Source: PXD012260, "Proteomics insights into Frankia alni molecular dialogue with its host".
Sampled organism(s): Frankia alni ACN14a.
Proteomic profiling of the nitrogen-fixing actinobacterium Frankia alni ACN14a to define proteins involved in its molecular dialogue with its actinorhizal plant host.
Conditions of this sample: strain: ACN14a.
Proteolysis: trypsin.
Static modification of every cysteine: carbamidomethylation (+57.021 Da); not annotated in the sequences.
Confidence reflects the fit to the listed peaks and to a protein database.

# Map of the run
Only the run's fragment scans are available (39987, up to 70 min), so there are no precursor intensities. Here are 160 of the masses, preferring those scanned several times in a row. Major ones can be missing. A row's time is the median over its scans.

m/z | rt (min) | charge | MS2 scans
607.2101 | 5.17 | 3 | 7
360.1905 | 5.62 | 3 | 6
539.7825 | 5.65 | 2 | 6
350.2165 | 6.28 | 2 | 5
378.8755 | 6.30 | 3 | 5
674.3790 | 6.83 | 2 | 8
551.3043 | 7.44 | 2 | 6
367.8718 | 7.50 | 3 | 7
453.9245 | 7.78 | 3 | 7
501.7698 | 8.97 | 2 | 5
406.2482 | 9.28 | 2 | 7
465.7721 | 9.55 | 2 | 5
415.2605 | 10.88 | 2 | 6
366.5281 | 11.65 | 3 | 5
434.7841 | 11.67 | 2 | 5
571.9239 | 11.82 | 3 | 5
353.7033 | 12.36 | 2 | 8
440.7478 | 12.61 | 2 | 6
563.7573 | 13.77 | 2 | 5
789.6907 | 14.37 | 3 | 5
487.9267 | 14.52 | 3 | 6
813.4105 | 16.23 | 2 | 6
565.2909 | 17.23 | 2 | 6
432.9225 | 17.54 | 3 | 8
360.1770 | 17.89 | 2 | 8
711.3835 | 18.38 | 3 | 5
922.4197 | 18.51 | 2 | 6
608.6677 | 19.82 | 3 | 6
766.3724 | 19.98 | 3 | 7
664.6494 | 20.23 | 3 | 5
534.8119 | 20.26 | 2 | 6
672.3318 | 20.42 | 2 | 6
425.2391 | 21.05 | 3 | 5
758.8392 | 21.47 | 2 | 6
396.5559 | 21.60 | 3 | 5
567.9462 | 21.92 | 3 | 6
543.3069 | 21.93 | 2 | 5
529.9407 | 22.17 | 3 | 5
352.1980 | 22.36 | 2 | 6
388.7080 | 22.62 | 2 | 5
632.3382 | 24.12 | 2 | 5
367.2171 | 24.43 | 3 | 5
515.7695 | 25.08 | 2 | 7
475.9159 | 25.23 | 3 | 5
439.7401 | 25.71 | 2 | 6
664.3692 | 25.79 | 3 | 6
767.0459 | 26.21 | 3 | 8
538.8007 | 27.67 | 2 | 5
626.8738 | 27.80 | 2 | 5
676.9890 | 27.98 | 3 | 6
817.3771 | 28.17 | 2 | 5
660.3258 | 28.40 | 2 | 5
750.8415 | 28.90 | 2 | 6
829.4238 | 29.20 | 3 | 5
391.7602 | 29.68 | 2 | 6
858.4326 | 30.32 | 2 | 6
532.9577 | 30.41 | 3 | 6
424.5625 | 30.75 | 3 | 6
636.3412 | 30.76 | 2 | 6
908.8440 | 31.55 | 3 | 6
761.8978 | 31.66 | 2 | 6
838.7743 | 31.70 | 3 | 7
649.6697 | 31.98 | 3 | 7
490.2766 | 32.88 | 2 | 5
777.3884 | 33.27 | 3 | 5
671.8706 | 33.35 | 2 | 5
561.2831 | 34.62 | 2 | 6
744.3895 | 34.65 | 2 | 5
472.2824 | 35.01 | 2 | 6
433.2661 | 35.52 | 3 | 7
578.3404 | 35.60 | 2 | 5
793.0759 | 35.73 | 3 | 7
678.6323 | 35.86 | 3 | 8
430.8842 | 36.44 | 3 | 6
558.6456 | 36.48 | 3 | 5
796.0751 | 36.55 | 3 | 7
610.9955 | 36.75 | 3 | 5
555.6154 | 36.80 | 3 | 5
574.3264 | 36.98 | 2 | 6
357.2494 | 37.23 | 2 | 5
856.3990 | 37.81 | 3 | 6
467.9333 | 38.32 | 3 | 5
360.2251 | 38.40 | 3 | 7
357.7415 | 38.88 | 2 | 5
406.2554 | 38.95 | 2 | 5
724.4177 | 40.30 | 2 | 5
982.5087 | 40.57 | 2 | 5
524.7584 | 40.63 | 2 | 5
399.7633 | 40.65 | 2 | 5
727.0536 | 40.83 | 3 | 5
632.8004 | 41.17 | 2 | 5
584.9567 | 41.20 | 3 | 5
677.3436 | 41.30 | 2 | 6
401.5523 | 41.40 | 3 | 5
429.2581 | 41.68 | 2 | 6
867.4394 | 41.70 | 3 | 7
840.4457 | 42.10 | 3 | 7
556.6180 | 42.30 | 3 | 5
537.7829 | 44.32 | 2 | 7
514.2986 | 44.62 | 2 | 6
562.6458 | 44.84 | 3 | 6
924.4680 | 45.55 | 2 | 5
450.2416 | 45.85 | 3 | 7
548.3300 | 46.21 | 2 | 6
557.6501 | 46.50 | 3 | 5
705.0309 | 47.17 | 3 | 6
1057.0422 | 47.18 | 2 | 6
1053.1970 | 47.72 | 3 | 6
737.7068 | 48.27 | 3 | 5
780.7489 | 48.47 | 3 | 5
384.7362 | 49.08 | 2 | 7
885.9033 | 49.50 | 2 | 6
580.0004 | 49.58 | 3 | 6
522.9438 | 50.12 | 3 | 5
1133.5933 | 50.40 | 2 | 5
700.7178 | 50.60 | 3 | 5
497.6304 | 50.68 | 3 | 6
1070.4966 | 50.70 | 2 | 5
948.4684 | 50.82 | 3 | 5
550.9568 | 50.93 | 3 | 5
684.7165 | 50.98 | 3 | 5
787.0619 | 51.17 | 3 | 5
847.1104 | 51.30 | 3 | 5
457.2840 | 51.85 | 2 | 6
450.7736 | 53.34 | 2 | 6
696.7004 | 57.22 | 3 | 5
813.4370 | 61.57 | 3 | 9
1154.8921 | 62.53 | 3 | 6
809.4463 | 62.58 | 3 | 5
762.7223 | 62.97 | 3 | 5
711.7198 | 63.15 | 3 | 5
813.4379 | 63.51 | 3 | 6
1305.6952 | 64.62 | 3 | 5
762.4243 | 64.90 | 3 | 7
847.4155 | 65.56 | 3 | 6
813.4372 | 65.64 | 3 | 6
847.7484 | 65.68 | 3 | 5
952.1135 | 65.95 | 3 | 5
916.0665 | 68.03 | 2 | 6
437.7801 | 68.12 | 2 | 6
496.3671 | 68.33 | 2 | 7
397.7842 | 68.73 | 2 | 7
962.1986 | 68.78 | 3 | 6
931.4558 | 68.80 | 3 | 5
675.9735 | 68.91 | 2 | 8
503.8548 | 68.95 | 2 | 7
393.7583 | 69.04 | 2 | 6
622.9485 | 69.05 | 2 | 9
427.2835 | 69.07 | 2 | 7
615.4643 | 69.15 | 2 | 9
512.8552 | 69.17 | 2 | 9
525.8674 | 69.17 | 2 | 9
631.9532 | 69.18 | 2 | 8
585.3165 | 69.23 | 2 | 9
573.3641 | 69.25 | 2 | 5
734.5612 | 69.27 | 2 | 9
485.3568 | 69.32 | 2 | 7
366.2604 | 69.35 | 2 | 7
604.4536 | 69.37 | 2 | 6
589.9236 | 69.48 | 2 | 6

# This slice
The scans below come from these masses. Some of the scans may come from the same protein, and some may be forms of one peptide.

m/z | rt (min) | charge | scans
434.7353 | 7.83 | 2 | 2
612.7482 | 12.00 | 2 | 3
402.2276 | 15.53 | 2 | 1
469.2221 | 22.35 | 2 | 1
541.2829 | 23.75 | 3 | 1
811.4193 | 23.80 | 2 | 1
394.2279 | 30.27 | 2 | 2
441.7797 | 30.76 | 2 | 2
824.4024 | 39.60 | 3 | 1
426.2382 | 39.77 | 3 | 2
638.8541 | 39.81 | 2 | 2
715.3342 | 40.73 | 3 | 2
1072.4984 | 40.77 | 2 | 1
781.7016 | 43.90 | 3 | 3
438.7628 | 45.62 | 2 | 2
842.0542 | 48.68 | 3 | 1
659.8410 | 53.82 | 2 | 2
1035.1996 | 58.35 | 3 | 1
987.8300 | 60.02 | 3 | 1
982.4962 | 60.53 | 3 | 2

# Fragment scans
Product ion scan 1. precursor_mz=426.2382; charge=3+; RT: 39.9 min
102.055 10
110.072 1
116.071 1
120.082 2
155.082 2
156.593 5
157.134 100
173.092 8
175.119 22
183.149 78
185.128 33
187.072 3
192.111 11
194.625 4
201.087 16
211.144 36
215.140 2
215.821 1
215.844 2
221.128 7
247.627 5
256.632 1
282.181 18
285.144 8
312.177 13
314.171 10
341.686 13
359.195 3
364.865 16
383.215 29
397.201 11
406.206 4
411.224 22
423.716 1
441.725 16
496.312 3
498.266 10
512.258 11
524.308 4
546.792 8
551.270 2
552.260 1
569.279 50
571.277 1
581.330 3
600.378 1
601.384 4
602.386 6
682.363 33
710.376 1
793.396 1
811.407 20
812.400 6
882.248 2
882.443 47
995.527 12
Possible sequences:
#1 ALPLAELGEAHR - 0.99
Peak labels:
m/z 102.055: Imm-E
m/z 110.072: Imm-H
m/z 156.593: y2^2
m/z 157.134: a2
m/z 173.092: internal AE-CO
m/z 175.119: y1
m/z 183.149: internal LP-CO
m/z 185.128: b2
m/z 187.072: internal GE
m/z 192.111: y3^2
m/z 201.087: internal AE
m/z 211.144: internal LP
m/z 247.627: y4-H2O^2
m/z 256.632: y4^2
m/z 282.181: b3
m/z 285.144: y5^2
m/z 312.177: y2
m/z 314.171: internal LAE
m/z 341.686: y6^2
m/z 364.865: y10^3
m/z 383.215: y3
m/z 397.201: y7-H2O^2
m/z 406.206: y7^2
m/z 411.224: internal PLAE
m/z 441.725: y8^2
m/z 498.266: y9^2
m/z 512.258: y4
m/z 524.308: internal PLAEL
m/z 546.792: y10^2
m/z 551.270: y5-H2O
m/z 569.279: y5
m/z 581.330: internal PLAELG
m/z 682.363: y6
m/z 793.396: y7-H2O
m/z 811.407: y7
m/z 882.443: y8
m/z 995.527: y9

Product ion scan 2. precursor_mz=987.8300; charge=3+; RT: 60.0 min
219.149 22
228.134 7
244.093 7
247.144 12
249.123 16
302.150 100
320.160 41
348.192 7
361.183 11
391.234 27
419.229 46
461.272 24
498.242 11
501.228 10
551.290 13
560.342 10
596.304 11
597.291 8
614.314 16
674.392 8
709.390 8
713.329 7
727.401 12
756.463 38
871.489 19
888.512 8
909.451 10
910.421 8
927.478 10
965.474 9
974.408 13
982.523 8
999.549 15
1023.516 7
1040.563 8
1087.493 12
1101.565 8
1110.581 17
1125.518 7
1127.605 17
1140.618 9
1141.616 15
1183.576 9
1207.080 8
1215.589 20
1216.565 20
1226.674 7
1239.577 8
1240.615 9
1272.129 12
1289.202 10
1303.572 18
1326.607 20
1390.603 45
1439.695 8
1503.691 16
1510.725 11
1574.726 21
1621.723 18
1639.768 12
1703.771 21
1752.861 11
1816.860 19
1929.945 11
Possible sequences:
#1 ATFVIGTDQVIIEAISSELNM[Oxidation]NTHADR - 0.99
Peak labels:
m/z 219.149: internal FV-CO
m/z 228.134: internal QV
m/z 244.093: internal DQ
m/z 247.144: internal FV
m/z 249.123: internal TF
m/z 302.150: b3-H2O
m/z 320.160: b3
m/z 348.192: internal TFV
m/z 361.183: y3
m/z 391.234: a4
m/z 419.229: b4
m/z 498.242: y4
m/z 713.329: y6
m/z 965.474: y17^2
m/z 974.408: y8
m/z 1087.493: y9
m/z 1127.605: b11-H2O
m/z 1207.080: y22-NH3^2
m/z 1215.589: y22^2
m/z 1239.577: y11-CH4SO
m/z 1272.129: y23^2
m/z 1303.572: y11
m/z 1326.607: y12-CH4SO
m/z 1390.603: y12
m/z 1439.695: y13-CH4SO
m/z 1503.691: y13
m/z 1510.725: y14-CH4SO
m/z 1574.726: y14
m/z 1639.768: y15-CH4SO
m/z 1703.771: y15
m/z 1752.861: y16-CH4SO
m/z 1816.860: y16
m/z 1929.945: y17

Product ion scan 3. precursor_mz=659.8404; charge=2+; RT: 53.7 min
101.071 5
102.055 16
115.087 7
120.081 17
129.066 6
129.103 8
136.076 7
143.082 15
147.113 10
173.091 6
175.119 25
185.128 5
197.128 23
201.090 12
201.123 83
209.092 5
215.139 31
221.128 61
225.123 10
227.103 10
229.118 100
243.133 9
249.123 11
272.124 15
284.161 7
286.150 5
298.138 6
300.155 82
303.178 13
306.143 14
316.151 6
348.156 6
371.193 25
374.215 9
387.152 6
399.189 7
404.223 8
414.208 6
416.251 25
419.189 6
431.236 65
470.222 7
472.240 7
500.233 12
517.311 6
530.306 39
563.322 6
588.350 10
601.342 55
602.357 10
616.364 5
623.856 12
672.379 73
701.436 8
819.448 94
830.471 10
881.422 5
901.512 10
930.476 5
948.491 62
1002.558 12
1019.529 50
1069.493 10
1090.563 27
Possible sequences:
#1 DLAAEFAAVGAQR - 0.99
Peak labels:
m/z 101.071: Imm-Q
m/z 102.055: Imm-E
m/z 115.087: internal AA-CO
m/z 120.081: Imm-F
m/z 129.066: internal GA
m/z 143.082: internal AA
m/z 175.119: y1
m/z 185.128: internal LA
m/z 201.123: a2
m/z 229.118: b2
m/z 272.124: internal AAE
m/z 286.150: y2-NH3
m/z 300.155: b3
m/z 303.178: y2
m/z 348.156: internal AEF
m/z 371.193: b4
m/z 374.215: y3
m/z 414.208: y4-NH3
m/z 431.236: y4
m/z 472.240: a5
m/z 500.233: b5
m/z 530.306: y5
m/z 601.342: y6
m/z 672.379: y7
m/z 819.448: y8
m/z 930.476: y9-H2O
m/z 948.491: y9
m/z 1019.529: y10
m/z 1090.563: y11

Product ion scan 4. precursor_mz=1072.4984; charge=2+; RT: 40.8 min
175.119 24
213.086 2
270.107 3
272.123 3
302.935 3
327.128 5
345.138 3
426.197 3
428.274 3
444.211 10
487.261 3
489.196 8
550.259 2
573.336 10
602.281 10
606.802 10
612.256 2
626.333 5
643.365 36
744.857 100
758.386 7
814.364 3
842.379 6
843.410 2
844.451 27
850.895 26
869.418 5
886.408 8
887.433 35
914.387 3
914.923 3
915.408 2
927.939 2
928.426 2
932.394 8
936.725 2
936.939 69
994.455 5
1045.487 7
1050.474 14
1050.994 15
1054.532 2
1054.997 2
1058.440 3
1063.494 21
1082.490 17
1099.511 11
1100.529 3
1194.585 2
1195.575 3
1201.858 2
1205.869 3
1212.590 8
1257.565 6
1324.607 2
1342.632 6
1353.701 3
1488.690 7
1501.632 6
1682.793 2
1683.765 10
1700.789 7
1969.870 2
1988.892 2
Possible sequences:
#1 VGDTAPDFELPDEDNTPRR - 0.99
Peak labels:
m/z 175.119: y1
m/z 213.086: internal PD
m/z 272.123: b3
m/z 345.138: internal GDTA
m/z 426.197: b5-H2O
m/z 428.274: y3
m/z 444.211: b5
m/z 489.196: internal PDFE
m/z 550.259: y9^2
m/z 602.281: internal PDFEL
m/z 606.802: y10^2
m/z 626.333: y5-NH3
m/z 643.365: y5
m/z 744.857: y12^2
m/z 758.386: y6
m/z 842.379: y14-NH3^2
m/z 850.895: y14^2
m/z 869.418: y7-H2O
m/z 886.408: y15^2
m/z 887.433: y7
m/z 914.387: b9-H2O
m/z 927.939: y16-H2O^2
m/z 928.426: y16-NH3^2
m/z 932.394: b9
m/z 936.939: y16^2
m/z 994.455: y17^2
m/z 1045.487: b10
m/z 1063.494: precursor-H2O^2
m/z 1082.490: y9-NH3
m/z 1099.511: y9
m/z 1194.585: y10-H2O
m/z 1195.575: y10-NH3
m/z 1212.590: y10
m/z 1257.565: b12
m/z 1324.607: y11-NH3
m/z 1488.690: y12
m/z 1501.632: b14
m/z 1682.793: y14-H2O
m/z 1683.765: y14-NH3
m/z 1700.789: y14
m/z 1969.870: b18

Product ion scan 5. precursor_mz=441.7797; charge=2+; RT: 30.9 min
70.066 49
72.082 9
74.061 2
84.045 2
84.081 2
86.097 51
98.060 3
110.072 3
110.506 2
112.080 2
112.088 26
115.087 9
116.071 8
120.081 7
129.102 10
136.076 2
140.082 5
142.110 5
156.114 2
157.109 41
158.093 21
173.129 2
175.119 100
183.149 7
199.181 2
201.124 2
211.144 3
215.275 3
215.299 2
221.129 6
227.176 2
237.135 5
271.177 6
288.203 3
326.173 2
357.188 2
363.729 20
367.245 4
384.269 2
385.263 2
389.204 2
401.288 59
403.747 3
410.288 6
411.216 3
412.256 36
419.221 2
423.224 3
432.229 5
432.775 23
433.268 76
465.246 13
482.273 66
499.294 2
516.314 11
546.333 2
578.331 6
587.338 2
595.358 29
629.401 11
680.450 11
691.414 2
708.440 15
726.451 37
Possible sequences:
#1 RPIDLLR - 0.99
Peak labels:
m/z 70.066: Imm-P
m/z 86.097: Imm-L/I
m/z 112.088: Imm-R-NH3
m/z 157.109: y1-H2O
m/z 158.093: y1-NH3
m/z 175.119: y1
m/z 183.149: internal PI-CO
m/z 199.181: internal LL-CO
m/z 211.144: internal PI
m/z 227.176: internal LL
m/z 237.135: b2-NH3
m/z 271.177: y2-NH3
m/z 288.203: y2
m/z 326.173: internal PID
m/z 363.729: y6^2
m/z 367.245: b3
m/z 401.288: y3
m/z 432.775: precursor-H2O^2
m/z 433.268: precursor-NH3^2
m/z 465.246: b4-NH3
m/z 482.273: b4
m/z 516.314: y4
m/z 578.331: b5-NH3
m/z 595.358: b5
m/z 629.401: y5
m/z 680.450: a6
m/z 691.414: b6-NH3
m/z 708.440: b6
m/z 726.451: y6

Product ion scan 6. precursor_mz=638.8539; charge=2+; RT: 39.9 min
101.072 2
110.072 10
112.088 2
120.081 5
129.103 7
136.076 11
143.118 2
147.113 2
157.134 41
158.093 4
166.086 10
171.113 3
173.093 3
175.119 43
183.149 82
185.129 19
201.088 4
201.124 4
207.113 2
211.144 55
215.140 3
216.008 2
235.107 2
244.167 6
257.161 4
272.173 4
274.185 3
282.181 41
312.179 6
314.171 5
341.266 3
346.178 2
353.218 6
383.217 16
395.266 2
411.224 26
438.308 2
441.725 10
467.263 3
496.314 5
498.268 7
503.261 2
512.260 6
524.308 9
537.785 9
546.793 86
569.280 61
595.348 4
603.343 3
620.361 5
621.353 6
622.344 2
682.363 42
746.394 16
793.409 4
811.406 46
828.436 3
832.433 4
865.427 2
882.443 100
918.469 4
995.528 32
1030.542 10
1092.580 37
The same neutral mass as scan 1, in a different charge state and at about the same time. Recurring here: scan 1's y5, y6, y7, y8, y8^2, y9, y9^2 and y10^2.
Possible sequences:
#1 ALPLAELGEAHR - 0.99
Peak labels:
m/z 110.072: Imm-H
m/z 112.088: Imm-R-NH3
m/z 143.118: internal LG-CO
m/z 157.134: a2
m/z 158.093: y1-NH3
m/z 171.113: internal LG
m/z 173.093: internal AE-CO
m/z 175.119: y1
m/z 183.149: internal LP-CO
m/z 185.129: b2
m/z 201.088: internal AE
m/z 211.144: internal LP
m/z 282.181: b3
m/z 312.179: y2
m/z 314.171: internal LAE
m/z 383.217: y3
m/z 395.266: b4
m/z 411.224: internal PLAE
m/z 441.725: y8^2
m/z 498.268: y9^2
m/z 512.260: y4
m/z 524.308: internal PLAEL
m/z 537.785: y10-H2O^2
m/z 546.793: y10^2
m/z 569.280: y5
m/z 595.348: b6
m/z 682.363: y6
m/z 811.406: y7
m/z 882.443: y8
m/z 995.528: y9
m/z 1092.580: y10

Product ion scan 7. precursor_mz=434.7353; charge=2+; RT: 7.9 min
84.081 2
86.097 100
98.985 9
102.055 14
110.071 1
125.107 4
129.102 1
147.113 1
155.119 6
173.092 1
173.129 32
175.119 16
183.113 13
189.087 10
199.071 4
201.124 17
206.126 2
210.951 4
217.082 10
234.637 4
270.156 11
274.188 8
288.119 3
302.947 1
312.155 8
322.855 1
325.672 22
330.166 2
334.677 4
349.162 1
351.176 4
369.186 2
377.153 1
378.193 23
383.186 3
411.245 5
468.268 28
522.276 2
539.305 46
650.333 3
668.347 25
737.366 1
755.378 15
Possible sequences:
#1 LSEAGHVR - 0.99
Peak labels:
m/z 86.097: Imm-L/I
m/z 102.055: Imm-E
m/z 110.071: Imm-H
m/z 173.129: a2
m/z 175.119: y1
m/z 183.113: b2-H2O
m/z 189.087: internal SE-CO
m/z 199.071: internal SE-H2O
m/z 201.124: b2
m/z 217.082: internal SE
m/z 234.637: y4^2
m/z 270.156: y5^2
m/z 274.188: y2
m/z 288.119: internal SEA
m/z 312.155: b3-H2O
m/z 325.672: y6-H2O^2
m/z 330.166: b3
m/z 334.677: y6^2
m/z 369.186: y7-H2O^2
m/z 378.193: y7^2
m/z 411.245: y3
m/z 468.268: y4
m/z 522.276: y5-NH3
m/z 539.305: y5
m/z 650.333: y6-H2O
m/z 668.347: y6
m/z 737.366: y7-H2O
m/z 755.378: y7

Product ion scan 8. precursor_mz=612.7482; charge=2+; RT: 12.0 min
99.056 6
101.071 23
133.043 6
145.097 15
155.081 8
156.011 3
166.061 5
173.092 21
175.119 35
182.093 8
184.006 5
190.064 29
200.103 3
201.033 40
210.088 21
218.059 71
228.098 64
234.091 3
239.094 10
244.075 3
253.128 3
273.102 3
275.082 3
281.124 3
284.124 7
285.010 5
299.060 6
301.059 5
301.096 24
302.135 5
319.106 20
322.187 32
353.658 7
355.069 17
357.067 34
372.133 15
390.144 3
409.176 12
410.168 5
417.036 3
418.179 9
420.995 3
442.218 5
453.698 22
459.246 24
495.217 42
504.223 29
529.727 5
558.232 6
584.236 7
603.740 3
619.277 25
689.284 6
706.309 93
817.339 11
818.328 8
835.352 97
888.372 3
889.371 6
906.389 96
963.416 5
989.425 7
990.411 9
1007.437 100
Possible sequences:
#1 GCTAESCHFR - 0.99
Peak labels:
m/z 133.043: Imm-C(cam)
m/z 145.097: internal TA-CO
m/z 155.081: internal TA-H2O
m/z 173.092: internal TA
m/z 175.119: y1
m/z 190.064: a2
m/z 218.059: b2
m/z 284.124: internal TAE-H2O
m/z 301.096: b3-H2O
m/z 302.135: internal TAE
m/z 319.106: b3
m/z 322.187: y2
m/z 353.658: y5^2
m/z 372.133: b4-H2O
m/z 390.144: b4
m/z 409.176: y6-H2O^2
m/z 418.179: y6^2
m/z 442.218: y3-NH3
m/z 453.698: y7^2
m/z 459.246: y3
m/z 495.217: y8-H2O^2
m/z 504.223: y8^2
m/z 584.236: y9^2
m/z 603.740: precursor-H2O^2
m/z 619.277: y4
m/z 689.284: y5-NH3
m/z 706.309: y5
m/z 817.339: y6-H2O
m/z 818.328: y6-NH3
m/z 835.352: y6
m/z 888.372: y7-H2O
m/z 906.389: y7
m/z 989.425: y8-H2O
m/z 990.411: y8-NH3
m/z 1007.437: y8

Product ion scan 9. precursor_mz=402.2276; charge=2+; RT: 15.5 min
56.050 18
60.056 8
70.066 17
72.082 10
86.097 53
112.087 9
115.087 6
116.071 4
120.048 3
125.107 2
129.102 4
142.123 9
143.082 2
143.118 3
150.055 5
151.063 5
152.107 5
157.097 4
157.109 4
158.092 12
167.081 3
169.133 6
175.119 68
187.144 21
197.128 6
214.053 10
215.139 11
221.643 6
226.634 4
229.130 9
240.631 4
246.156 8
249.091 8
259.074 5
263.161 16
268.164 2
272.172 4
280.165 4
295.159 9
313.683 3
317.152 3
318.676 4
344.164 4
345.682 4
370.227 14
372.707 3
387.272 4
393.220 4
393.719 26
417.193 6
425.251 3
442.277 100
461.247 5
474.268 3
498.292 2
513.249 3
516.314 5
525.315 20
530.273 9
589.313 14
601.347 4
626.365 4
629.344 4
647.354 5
Possible sequences:
#1 LTM[Oxidation]PVAR - 0.99
Peak labels:
m/z 70.066: Imm-P
m/z 72.082: Imm-V
m/z 86.097: Imm-L/I
m/z 112.087: Imm-R-NH3
m/z 157.109: y1-H2O
m/z 158.092: y1-NH3
m/z 175.119: y1
m/z 187.144: a2
m/z 197.128: b2-H2O
m/z 215.139: b2
m/z 221.643: y4^2
m/z 229.130: y2-NH3
m/z 246.156: y2
m/z 249.091: internal TM[Oxidation]
m/z 263.161: y5-CH4SO^2
m/z 268.164: internal PVA
m/z 295.159: y5^2
m/z 313.683: y6-CH4SO^2
m/z 344.164: b3-H2O
m/z 345.682: y6^2
m/z 370.227: precursor-CH4SO^2
m/z 393.220: precursor-H2O^2
m/z 425.251: y4-NH3
m/z 442.277: y4
m/z 525.315: y5-CH4SO
m/z 589.313: y5
m/z 626.365: y6-CH4SO

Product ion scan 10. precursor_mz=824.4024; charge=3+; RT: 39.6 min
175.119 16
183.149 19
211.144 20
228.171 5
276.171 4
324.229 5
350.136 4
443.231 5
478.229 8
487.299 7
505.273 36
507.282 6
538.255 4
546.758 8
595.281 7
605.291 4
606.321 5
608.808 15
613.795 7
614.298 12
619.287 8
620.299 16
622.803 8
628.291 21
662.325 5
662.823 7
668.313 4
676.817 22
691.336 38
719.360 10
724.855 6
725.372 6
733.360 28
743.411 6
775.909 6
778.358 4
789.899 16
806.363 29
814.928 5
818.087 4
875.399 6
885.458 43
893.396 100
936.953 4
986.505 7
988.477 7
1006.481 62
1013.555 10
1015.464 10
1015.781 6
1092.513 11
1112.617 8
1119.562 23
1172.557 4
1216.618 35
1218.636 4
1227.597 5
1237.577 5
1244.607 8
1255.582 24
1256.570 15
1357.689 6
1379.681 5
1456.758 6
Possible sequences:
#1 KFSDKHSFDYPLLSDADGSVSR - 0.99
Peak labels:
m/z 175.119: y1
m/z 183.149: internal PL-CO
m/z 211.144: internal PL
m/z 276.171: b2
m/z 324.229: internal PLL
m/z 350.136: internal FSD
m/z 478.229: b4
m/z 505.273: y5
m/z 546.758: b9^2
m/z 606.321: b5
m/z 608.808: y12^2
m/z 619.287: b10-H2O^2
m/z 620.299: y6
m/z 628.291: b10^2
m/z 676.817: b11^2
m/z 691.336: y7
m/z 725.372: b6-H2O
m/z 733.360: b12^2
m/z 789.899: b13^2
m/z 806.363: y8
m/z 893.396: y9
m/z 988.477: y10-H2O
m/z 1006.481: y10
m/z 1092.513: b9
m/z 1119.562: y11
m/z 1216.618: y12
m/z 1255.582: b10
m/z 1379.681: y13

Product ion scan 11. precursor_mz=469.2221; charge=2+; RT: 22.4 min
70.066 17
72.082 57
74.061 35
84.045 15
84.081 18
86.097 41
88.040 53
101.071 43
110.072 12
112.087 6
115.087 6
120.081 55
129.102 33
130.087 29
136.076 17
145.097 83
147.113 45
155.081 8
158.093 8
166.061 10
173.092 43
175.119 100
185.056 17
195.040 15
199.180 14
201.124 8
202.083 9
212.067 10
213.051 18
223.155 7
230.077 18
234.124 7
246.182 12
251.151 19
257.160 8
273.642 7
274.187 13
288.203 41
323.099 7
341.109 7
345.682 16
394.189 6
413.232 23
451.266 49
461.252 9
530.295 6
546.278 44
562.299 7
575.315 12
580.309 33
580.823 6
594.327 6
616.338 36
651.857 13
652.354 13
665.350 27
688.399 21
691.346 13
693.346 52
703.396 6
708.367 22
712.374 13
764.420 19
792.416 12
Possible sequences:
#1 DNQEYLR - 0.99
Peak labels:
m/z 84.045: Imm-E-H2O
m/z 86.097: Imm-L/I
m/z 88.040: a1
m/z 101.071: Imm-Q
m/z 112.087: Imm-R-NH3
m/z 136.076: Imm-Y
m/z 158.093: y1-NH3
m/z 175.119: y1
m/z 202.083: a2
m/z 212.067: b2-H2O
m/z 213.051: b2-NH3
m/z 230.077: b2
m/z 288.203: y2
m/z 341.109: b3-NH3
m/z 345.682: y5-H2O^2
m/z 451.266: y3
m/z 562.299: y4-H2O
m/z 580.309: y4
m/z 691.346: y5-NH3
m/z 708.367: y5

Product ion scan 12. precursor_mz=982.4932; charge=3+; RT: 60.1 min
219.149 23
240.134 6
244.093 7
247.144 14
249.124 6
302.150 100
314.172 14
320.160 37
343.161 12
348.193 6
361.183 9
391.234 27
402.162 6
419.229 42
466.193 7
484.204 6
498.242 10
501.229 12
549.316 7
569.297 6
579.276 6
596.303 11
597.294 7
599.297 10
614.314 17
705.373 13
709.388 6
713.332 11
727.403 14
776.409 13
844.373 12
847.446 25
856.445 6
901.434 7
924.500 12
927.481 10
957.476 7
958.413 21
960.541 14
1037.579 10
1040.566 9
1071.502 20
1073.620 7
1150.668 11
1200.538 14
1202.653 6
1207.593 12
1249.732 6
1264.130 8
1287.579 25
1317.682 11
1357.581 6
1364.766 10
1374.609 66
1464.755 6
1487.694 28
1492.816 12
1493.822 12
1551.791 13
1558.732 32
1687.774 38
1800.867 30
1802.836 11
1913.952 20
Against scan 2, the neutral mass is about 16.01 Da lighter. Shared peaks include that scan's b3, b4, y3, y4 and y6. Moved by the same mass: that scan's y8 to 958.413, y9 to 1071.502, y11 to 1287.579, y12 to 1374.609, y13 to 1487.694.
Possible sequences:
#1 ATFVIGTDQVIIEAISSELNMNTHADR - 0.99
Peak labels:
m/z 219.149: internal FV-CO
m/z 244.093: internal DQ
m/z 247.144: internal FV
m/z 249.124: internal TF
m/z 302.150: b3-H2O
m/z 314.172: internal IEA
m/z 320.160: b3
m/z 343.161: internal DQV
m/z 348.193: internal TFV
m/z 361.183: y3
m/z 391.234: a4
m/z 402.162: internal GTDQ
m/z 419.229: b4
m/z 498.242: y4
m/z 599.297: y5
m/z 713.332: y6
m/z 844.373: y7
m/z 957.476: y17^2
m/z 958.413: y8
m/z 1071.502: y9
m/z 1200.538: y10
m/z 1207.593: y22^2
m/z 1264.130: y23^2
m/z 1287.579: y11
m/z 1357.581: y12-NH3
m/z 1374.609: y12
m/z 1487.694: y13
m/z 1558.732: y14
m/z 1687.774: y15
m/z 1800.867: y16
m/z 1913.952: y17

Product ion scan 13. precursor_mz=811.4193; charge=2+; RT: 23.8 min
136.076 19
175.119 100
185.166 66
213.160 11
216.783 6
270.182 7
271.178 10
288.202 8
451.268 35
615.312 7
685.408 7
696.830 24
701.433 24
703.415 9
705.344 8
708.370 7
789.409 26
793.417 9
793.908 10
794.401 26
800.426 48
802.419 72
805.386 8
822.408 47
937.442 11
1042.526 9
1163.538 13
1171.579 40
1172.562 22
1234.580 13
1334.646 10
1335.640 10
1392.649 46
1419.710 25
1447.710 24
Compared with scan 11, this peptide measures about 684.39 Da heavier. Shared peaks include scan 11's y1, y2, y3 and y5.
Possible sequences:
#1 VIGTASRDNQEYLR - 0.99
Peak labels:
m/z 136.076: Imm-Y
m/z 175.119: y1
m/z 185.166: a2
m/z 213.160: b2
m/z 270.182: b3
m/z 271.178: y2-NH3
m/z 288.202: y2
m/z 451.268: y3
m/z 685.408: b7
m/z 696.830: y12-NH3^2
m/z 705.344: y12^2
m/z 708.370: y5
m/z 800.426: b8
m/z 802.419: precursor-H2O^2
m/z 805.386: y6-NH3
m/z 822.408: y6
m/z 937.442: y7
m/z 1042.526: b10
m/z 1163.538: y9-NH3
m/z 1171.579: b11
m/z 1234.580: y10-NH3
m/z 1334.646: b12
m/z 1335.640: y11-NH3
m/z 1392.649: y12-NH3
m/z 1447.710: b13

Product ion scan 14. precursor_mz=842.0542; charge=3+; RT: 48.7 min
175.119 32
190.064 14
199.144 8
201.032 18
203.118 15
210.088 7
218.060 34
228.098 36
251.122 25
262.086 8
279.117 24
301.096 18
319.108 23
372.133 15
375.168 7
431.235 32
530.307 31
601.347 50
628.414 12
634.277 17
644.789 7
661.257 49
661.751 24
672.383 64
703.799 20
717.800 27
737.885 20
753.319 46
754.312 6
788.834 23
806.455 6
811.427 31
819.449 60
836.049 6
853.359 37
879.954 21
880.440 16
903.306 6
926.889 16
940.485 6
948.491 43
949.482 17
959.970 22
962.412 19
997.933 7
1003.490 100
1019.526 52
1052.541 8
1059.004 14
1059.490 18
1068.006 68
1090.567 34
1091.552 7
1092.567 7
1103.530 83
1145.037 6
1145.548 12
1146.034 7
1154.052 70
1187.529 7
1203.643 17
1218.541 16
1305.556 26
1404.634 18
Compared with scan 3, the neutral mass is about 1205.47 Da heavier. Shared peaks include scan 3's y4, y5, y6, y7, y8, y9, y10 and y11.
Possible sequences:
#1 GCTAESCHFRDLAAEFAAVGAQR - 0.99
Peak labels:
m/z 175.119: y1
m/z 190.064: a2
m/z 218.060: b2
m/z 262.086: internal CT
m/z 301.096: b3-H2O
m/z 319.108: b3
m/z 372.133: b4-H2O
m/z 431.235: y4
m/z 530.307: y5
m/z 601.347: y6
m/z 661.257: b11^2
m/z 672.383: y7
m/z 717.800: b12^2
m/z 737.885: y14^2
m/z 753.319: b13^2
m/z 788.834: b14^2
m/z 811.427: y15^2
m/z 819.449: y8
m/z 836.049: precursor-H2O^3
m/z 853.359: b15^2
m/z 879.954: y16^2
m/z 903.306: b8
m/z 926.889: b16^2
m/z 948.491: y9
m/z 959.970: y17^2
m/z 962.412: b17^2
m/z 997.933: b18^2
m/z 1003.490: y18^2
m/z 1019.526: y10
m/z 1059.004: y19-H2O^2
m/z 1059.490: y19-NH3^2
m/z 1068.006: y19^2
m/z 1090.567: y11
m/z 1103.530: y20^2
m/z 1145.037: y21-H2O^2
m/z 1145.548: y21-NH3^2
m/z 1154.052: y21^2
m/z 1203.643: y12

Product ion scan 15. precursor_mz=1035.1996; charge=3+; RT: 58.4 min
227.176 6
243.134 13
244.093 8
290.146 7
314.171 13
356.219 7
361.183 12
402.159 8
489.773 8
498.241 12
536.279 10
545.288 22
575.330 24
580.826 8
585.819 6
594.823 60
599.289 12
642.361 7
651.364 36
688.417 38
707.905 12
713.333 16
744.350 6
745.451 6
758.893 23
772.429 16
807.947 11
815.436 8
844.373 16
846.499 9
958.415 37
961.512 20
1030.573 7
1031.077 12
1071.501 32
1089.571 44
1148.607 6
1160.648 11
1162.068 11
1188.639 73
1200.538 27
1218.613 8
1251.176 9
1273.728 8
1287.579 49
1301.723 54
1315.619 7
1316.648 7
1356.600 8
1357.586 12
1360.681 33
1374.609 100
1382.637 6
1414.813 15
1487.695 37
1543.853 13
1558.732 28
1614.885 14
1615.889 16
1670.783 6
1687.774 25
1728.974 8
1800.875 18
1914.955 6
Possible sequences:
#1 RATFVIGTDQVIIEAISSELNMNTHADR isolated at M+2 - 0.99
Peak labels:
m/z 227.176: internal II
m/z 243.134: internal IE
m/z 244.093: internal DQ
m/z 290.146: y2
m/z 314.171: internal IEA
m/z 356.219: internal IIE
m/z 361.183: y3
m/z 402.159: internal GTDQ
m/z 498.241: y4
m/z 536.279: b10-H2O^2
m/z 545.288: b10^2
m/z 575.330: b5
m/z 585.819: b11-H2O^2
m/z 594.823: b11^2
m/z 599.289: y5
m/z 642.361: b12-H2O^2
m/z 651.364: b12^2
m/z 688.417: b6
m/z 707.905: b13^2
m/z 713.333: y6
m/z 744.350: y13^2
m/z 772.429: b14^2
m/z 807.947: b15^2
m/z 844.373: y7
m/z 958.415: y8
m/z 961.512: b9
m/z 1071.501: y9
m/z 1089.571: b10
m/z 1160.648: a11
m/z 1188.639: b11
m/z 1200.538: y10
m/z 1273.728: a12
m/z 1287.579: y11
m/z 1301.723: b12
m/z 1356.600: y12-H2O
m/z 1357.586: y12-NH3
m/z 1374.609: y12
m/z 1414.813: b13
m/z 1487.695: y13
m/z 1543.853: b14
m/z 1558.732: y14
m/z 1614.885: b15
m/z 1615.889: b15 M+1
m/z 1687.774: y15

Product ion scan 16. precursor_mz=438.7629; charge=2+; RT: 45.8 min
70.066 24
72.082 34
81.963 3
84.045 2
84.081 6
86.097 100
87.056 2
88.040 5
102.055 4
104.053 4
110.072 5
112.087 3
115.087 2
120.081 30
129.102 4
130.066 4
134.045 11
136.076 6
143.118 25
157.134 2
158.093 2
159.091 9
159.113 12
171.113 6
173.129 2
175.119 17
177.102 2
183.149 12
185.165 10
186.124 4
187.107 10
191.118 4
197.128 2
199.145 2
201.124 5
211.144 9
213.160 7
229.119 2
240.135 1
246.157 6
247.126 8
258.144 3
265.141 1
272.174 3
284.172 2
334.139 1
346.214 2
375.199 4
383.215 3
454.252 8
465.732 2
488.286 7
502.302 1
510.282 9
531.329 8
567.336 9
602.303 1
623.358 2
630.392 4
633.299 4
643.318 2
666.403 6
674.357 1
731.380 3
Possible sequences:
#1 GKFVVVLD - 0.90
Peak labels:
m/z 72.082: Imm-V
m/z 84.081: Imm-K-NH3
m/z 86.097: Imm-L/I
m/z 88.040: Imm-D
m/z 120.081: Imm-F
m/z 134.045: y1
m/z 185.165: internal VL-CO
m/z 186.124: b2
m/z 199.145: internal VV
m/z 213.160: internal VL
m/z 229.119: y2-H2O
m/z 247.126: y2
m/z 346.214: internal FVV
m/z 531.329: b5
m/z 630.392: b6

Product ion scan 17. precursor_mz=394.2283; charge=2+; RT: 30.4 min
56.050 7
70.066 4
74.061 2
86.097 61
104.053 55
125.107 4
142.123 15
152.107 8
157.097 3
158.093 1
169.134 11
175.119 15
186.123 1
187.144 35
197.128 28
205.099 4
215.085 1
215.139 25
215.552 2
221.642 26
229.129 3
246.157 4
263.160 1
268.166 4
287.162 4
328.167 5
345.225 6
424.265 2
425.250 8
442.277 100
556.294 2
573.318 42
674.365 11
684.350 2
Relative to scan 9, the neutral mass is about 16.00 Da lighter. The peaks in common include scan 9's b2, y1, y2, y4 and y4^2. Moved by the same mass, divided by the ion's charge: scan 9's y5 to 573.318, y5^2 to 287.162.
Possible sequences:
#1 LTMPVAR - 0.99
Peak labels:
m/z 70.066: Imm-P
m/z 74.061: Imm-T
m/z 86.097: Imm-L/I
m/z 104.053: Imm-M
m/z 158.093: y1-NH3
m/z 175.119: y1
m/z 187.144: a2
m/z 197.128: b2-H2O
m/z 215.139: b2
m/z 221.642: y4^2
m/z 229.129: y2-NH3
m/z 246.157: y2
m/z 268.166: internal PVA
m/z 287.162: y5^2
m/z 328.167: b3-H2O
m/z 345.225: y3
m/z 424.265: y4-H2O
m/z 425.250: y4-NH3
m/z 442.277: y4
m/z 556.294: y5-NH3
m/z 573.318: y5
m/z 674.365: y6

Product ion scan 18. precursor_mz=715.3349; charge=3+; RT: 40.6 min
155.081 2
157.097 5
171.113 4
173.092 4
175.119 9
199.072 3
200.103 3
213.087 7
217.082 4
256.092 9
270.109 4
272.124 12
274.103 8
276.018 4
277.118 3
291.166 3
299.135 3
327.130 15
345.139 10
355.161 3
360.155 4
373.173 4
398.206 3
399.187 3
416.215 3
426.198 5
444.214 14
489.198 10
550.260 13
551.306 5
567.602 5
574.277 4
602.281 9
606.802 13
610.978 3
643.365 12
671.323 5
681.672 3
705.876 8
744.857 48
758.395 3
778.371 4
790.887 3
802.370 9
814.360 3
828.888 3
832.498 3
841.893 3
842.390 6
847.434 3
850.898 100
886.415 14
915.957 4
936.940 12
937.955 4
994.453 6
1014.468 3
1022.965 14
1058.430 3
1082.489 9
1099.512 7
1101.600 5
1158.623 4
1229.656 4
The same neutral mass as scan 4, at another charge and at about the same time. Recurring here: that scan's y9, y9^2, y10^2, y12^2, y14^2, y15^2, y16^2 and y17^2.
Possible sequences:
#1 VGDTAPDFELPDEDNTPRR - 0.99
Peak labels:
m/z 155.081: internal TA-H2O
m/z 157.097: b2
m/z 173.092: internal TA
m/z 175.119: y1
m/z 199.072: internal DT-H2O
m/z 213.087: internal PD
m/z 217.082: internal DT
m/z 256.092: internal GDT-H2O
m/z 272.124: b3
m/z 274.103: internal GDT
m/z 277.118: internal FE
m/z 345.139: internal GDTA
m/z 355.161: b4-H2O
m/z 360.155: internal PDF
m/z 373.173: b4
m/z 426.198: b5-H2O
m/z 489.198: internal PDFE
m/z 550.260: y9^2
m/z 602.281: internal PDFEL
m/z 606.802: y10^2
m/z 643.365: y5
m/z 671.323: y11^2
m/z 744.857: y12^2
m/z 758.395: y6
m/z 802.370: y13^2
m/z 841.893: y14-H2O^2
m/z 842.390: y14-NH3^2
m/z 850.898: y14^2
m/z 886.415: y15^2
m/z 936.940: y16^2
m/z 994.453: y17^2
m/z 1022.965: y18^2
m/z 1082.489: y9-NH3
m/z 1099.512: y9

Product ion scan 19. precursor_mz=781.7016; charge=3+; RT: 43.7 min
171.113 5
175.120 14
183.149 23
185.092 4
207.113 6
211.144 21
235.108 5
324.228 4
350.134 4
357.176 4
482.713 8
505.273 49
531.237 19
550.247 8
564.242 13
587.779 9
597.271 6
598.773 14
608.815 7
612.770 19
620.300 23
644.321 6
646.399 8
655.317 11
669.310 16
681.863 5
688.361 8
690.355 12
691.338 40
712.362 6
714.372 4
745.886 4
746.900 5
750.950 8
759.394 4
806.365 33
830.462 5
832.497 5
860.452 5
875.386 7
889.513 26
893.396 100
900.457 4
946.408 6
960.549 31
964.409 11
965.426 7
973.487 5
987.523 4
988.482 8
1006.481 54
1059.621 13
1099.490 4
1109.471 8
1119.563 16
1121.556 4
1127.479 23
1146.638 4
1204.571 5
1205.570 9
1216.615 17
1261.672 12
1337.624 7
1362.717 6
Relative to scan 10, the neutral mass is about 128.10 Da lighter. Recurring here: scan 10's y6, y7, y8, y9, y10, y11, y12 and y12^2. Shifted by that mass, divided by the ion's charge: scan 10's b4 to 350.134 (b3 here), b9 to 964.409 (b8 here), b9^2 to 482.713 (b8^2 here), b10 to 1127.479 (b9 here), b10^2 to 564.242 (b9^2 here).
Possible sequences:
#1 FSDKHSFDYPLLSDADGSVSR - 0.99
Peak labels:
m/z 175.120: y1
m/z 183.149: internal PL-CO
m/z 207.113: a2
m/z 211.144: internal PL
m/z 235.108: b2
m/z 324.228: internal PLL
m/z 350.134: b3
m/z 482.713: b8^2
m/z 505.273: y5
m/z 564.242: b9^2
m/z 597.271: b5-H2O
m/z 608.815: y12^2
m/z 612.770: b10^2
m/z 620.300: y6
m/z 669.310: b11^2
m/z 691.338: y7
m/z 806.365: y8
m/z 875.386: y9-H2O
m/z 893.396: y9
m/z 946.408: b8-H2O
m/z 964.409: b8
m/z 988.482: y10-H2O
m/z 1006.481: y10
m/z 1099.490: a9
m/z 1109.471: b9-H2O
m/z 1119.563: y11
m/z 1127.479: b9
m/z 1216.615: y12
m/z 1337.624: b11

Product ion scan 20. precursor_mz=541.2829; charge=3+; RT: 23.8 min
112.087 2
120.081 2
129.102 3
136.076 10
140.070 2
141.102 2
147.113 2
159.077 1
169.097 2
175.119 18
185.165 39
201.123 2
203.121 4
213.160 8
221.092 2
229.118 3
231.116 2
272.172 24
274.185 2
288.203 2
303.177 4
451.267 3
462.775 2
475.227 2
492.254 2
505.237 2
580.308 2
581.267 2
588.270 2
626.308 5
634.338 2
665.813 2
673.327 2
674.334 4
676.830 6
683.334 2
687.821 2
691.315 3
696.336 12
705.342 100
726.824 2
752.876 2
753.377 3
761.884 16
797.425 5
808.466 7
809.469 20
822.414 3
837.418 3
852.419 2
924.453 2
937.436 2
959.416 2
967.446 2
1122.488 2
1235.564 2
The same neutral mass as scan 13, at another charge and at about the same time. The peaks in common include that scan's b2, y1, y2, y3, y6, y7 and y12^2.
Possible sequences:
#1 VIGTASRDNQEYLR - 0.99
Peak labels:
m/z 112.087: Imm-R-NH3
m/z 136.076: Imm-Y
m/z 159.077: internal GT
m/z 175.119: y1
m/z 185.165: a2
m/z 213.160: b2
m/z 288.203: y2
m/z 451.267: y3
m/z 580.308: y4
m/z 626.308: y10^2
m/z 676.830: y11^2
m/z 696.336: y12-H2O^2
m/z 705.342: y12^2
m/z 752.876: y13-H2O^2
m/z 753.377: y13-NH3^2
m/z 761.884: y13^2
m/z 822.414: y6
m/z 937.436: y7

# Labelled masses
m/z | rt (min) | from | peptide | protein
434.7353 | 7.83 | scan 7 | LSEAGHVR | Oxidoreductase (Q0RK80)
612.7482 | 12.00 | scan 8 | GCTAESCHFR | bcp
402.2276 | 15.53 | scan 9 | LTM[Oxidation]PVAR | Oxidoreductase (Q0RK80)
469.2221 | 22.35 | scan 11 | DNQEYLR | Oxidoreductase (Q0RK80)
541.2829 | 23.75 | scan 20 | VIGTASRDNQEYLR | Oxidoreductase (Q0RK80)
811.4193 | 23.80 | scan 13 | VIGTASRDNQEYLR | Oxidoreductase (Q0RK80)
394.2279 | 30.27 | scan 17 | LTMPVAR | Oxidoreductase (Q0RK80)
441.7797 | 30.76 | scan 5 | RPIDLLR | bcp
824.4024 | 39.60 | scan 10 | KFSDKHSFDYPLLSDADGSVSR | bcp
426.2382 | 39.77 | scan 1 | ALPLAELGEAHR | Oxidoreductase (Q0RK80)
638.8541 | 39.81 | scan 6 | ALPLAELGEAHR | Oxidoreductase (Q0RK80)
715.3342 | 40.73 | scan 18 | VGDTAPDFELPDEDNTPRR | bcp
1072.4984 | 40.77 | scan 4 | VGDTAPDFELPDEDNTPRR | bcp
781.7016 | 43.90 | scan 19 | FSDKHSFDYPLLSDADGSVSR | bcp
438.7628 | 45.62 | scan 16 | GKFVVVLD | Oxidoreductase (Q0RK80)
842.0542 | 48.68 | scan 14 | GCTAESCHFRDLAAEFAAVGAQR | bcp
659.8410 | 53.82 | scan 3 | DLAAEFAAVGAQR | bcp
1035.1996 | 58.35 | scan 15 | RATFVIGTDQVIIEAISSELNMNTHADR isolated at M+2 | bcp
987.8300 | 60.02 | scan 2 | ATFVIGTDQVIIEAISSELNM[Oxidation]NTHADR | bcp
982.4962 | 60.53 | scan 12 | ATFVIGTDQVIIEAISSELNMNTHADR | bcp

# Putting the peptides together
- Scans 1, 6, 7, 9, 11, 13, 16, 17 and 20: 6 peptides of Oxidoreductase (FRAAL3434, Q0RK80). These scans cover residues 184-197 and 286-320 of its 320 residues.
- Scans 2, 3, 4, 5, 8, 10, 12, 14, 15, 18 and 19: 9 peptides of thioredoxin-dependent peroxiredoxin (bcp, Q0RHE5). These scans cover residues 16-34, 56-78, 91-112, 118-124 and 127-154 of its 161 residues.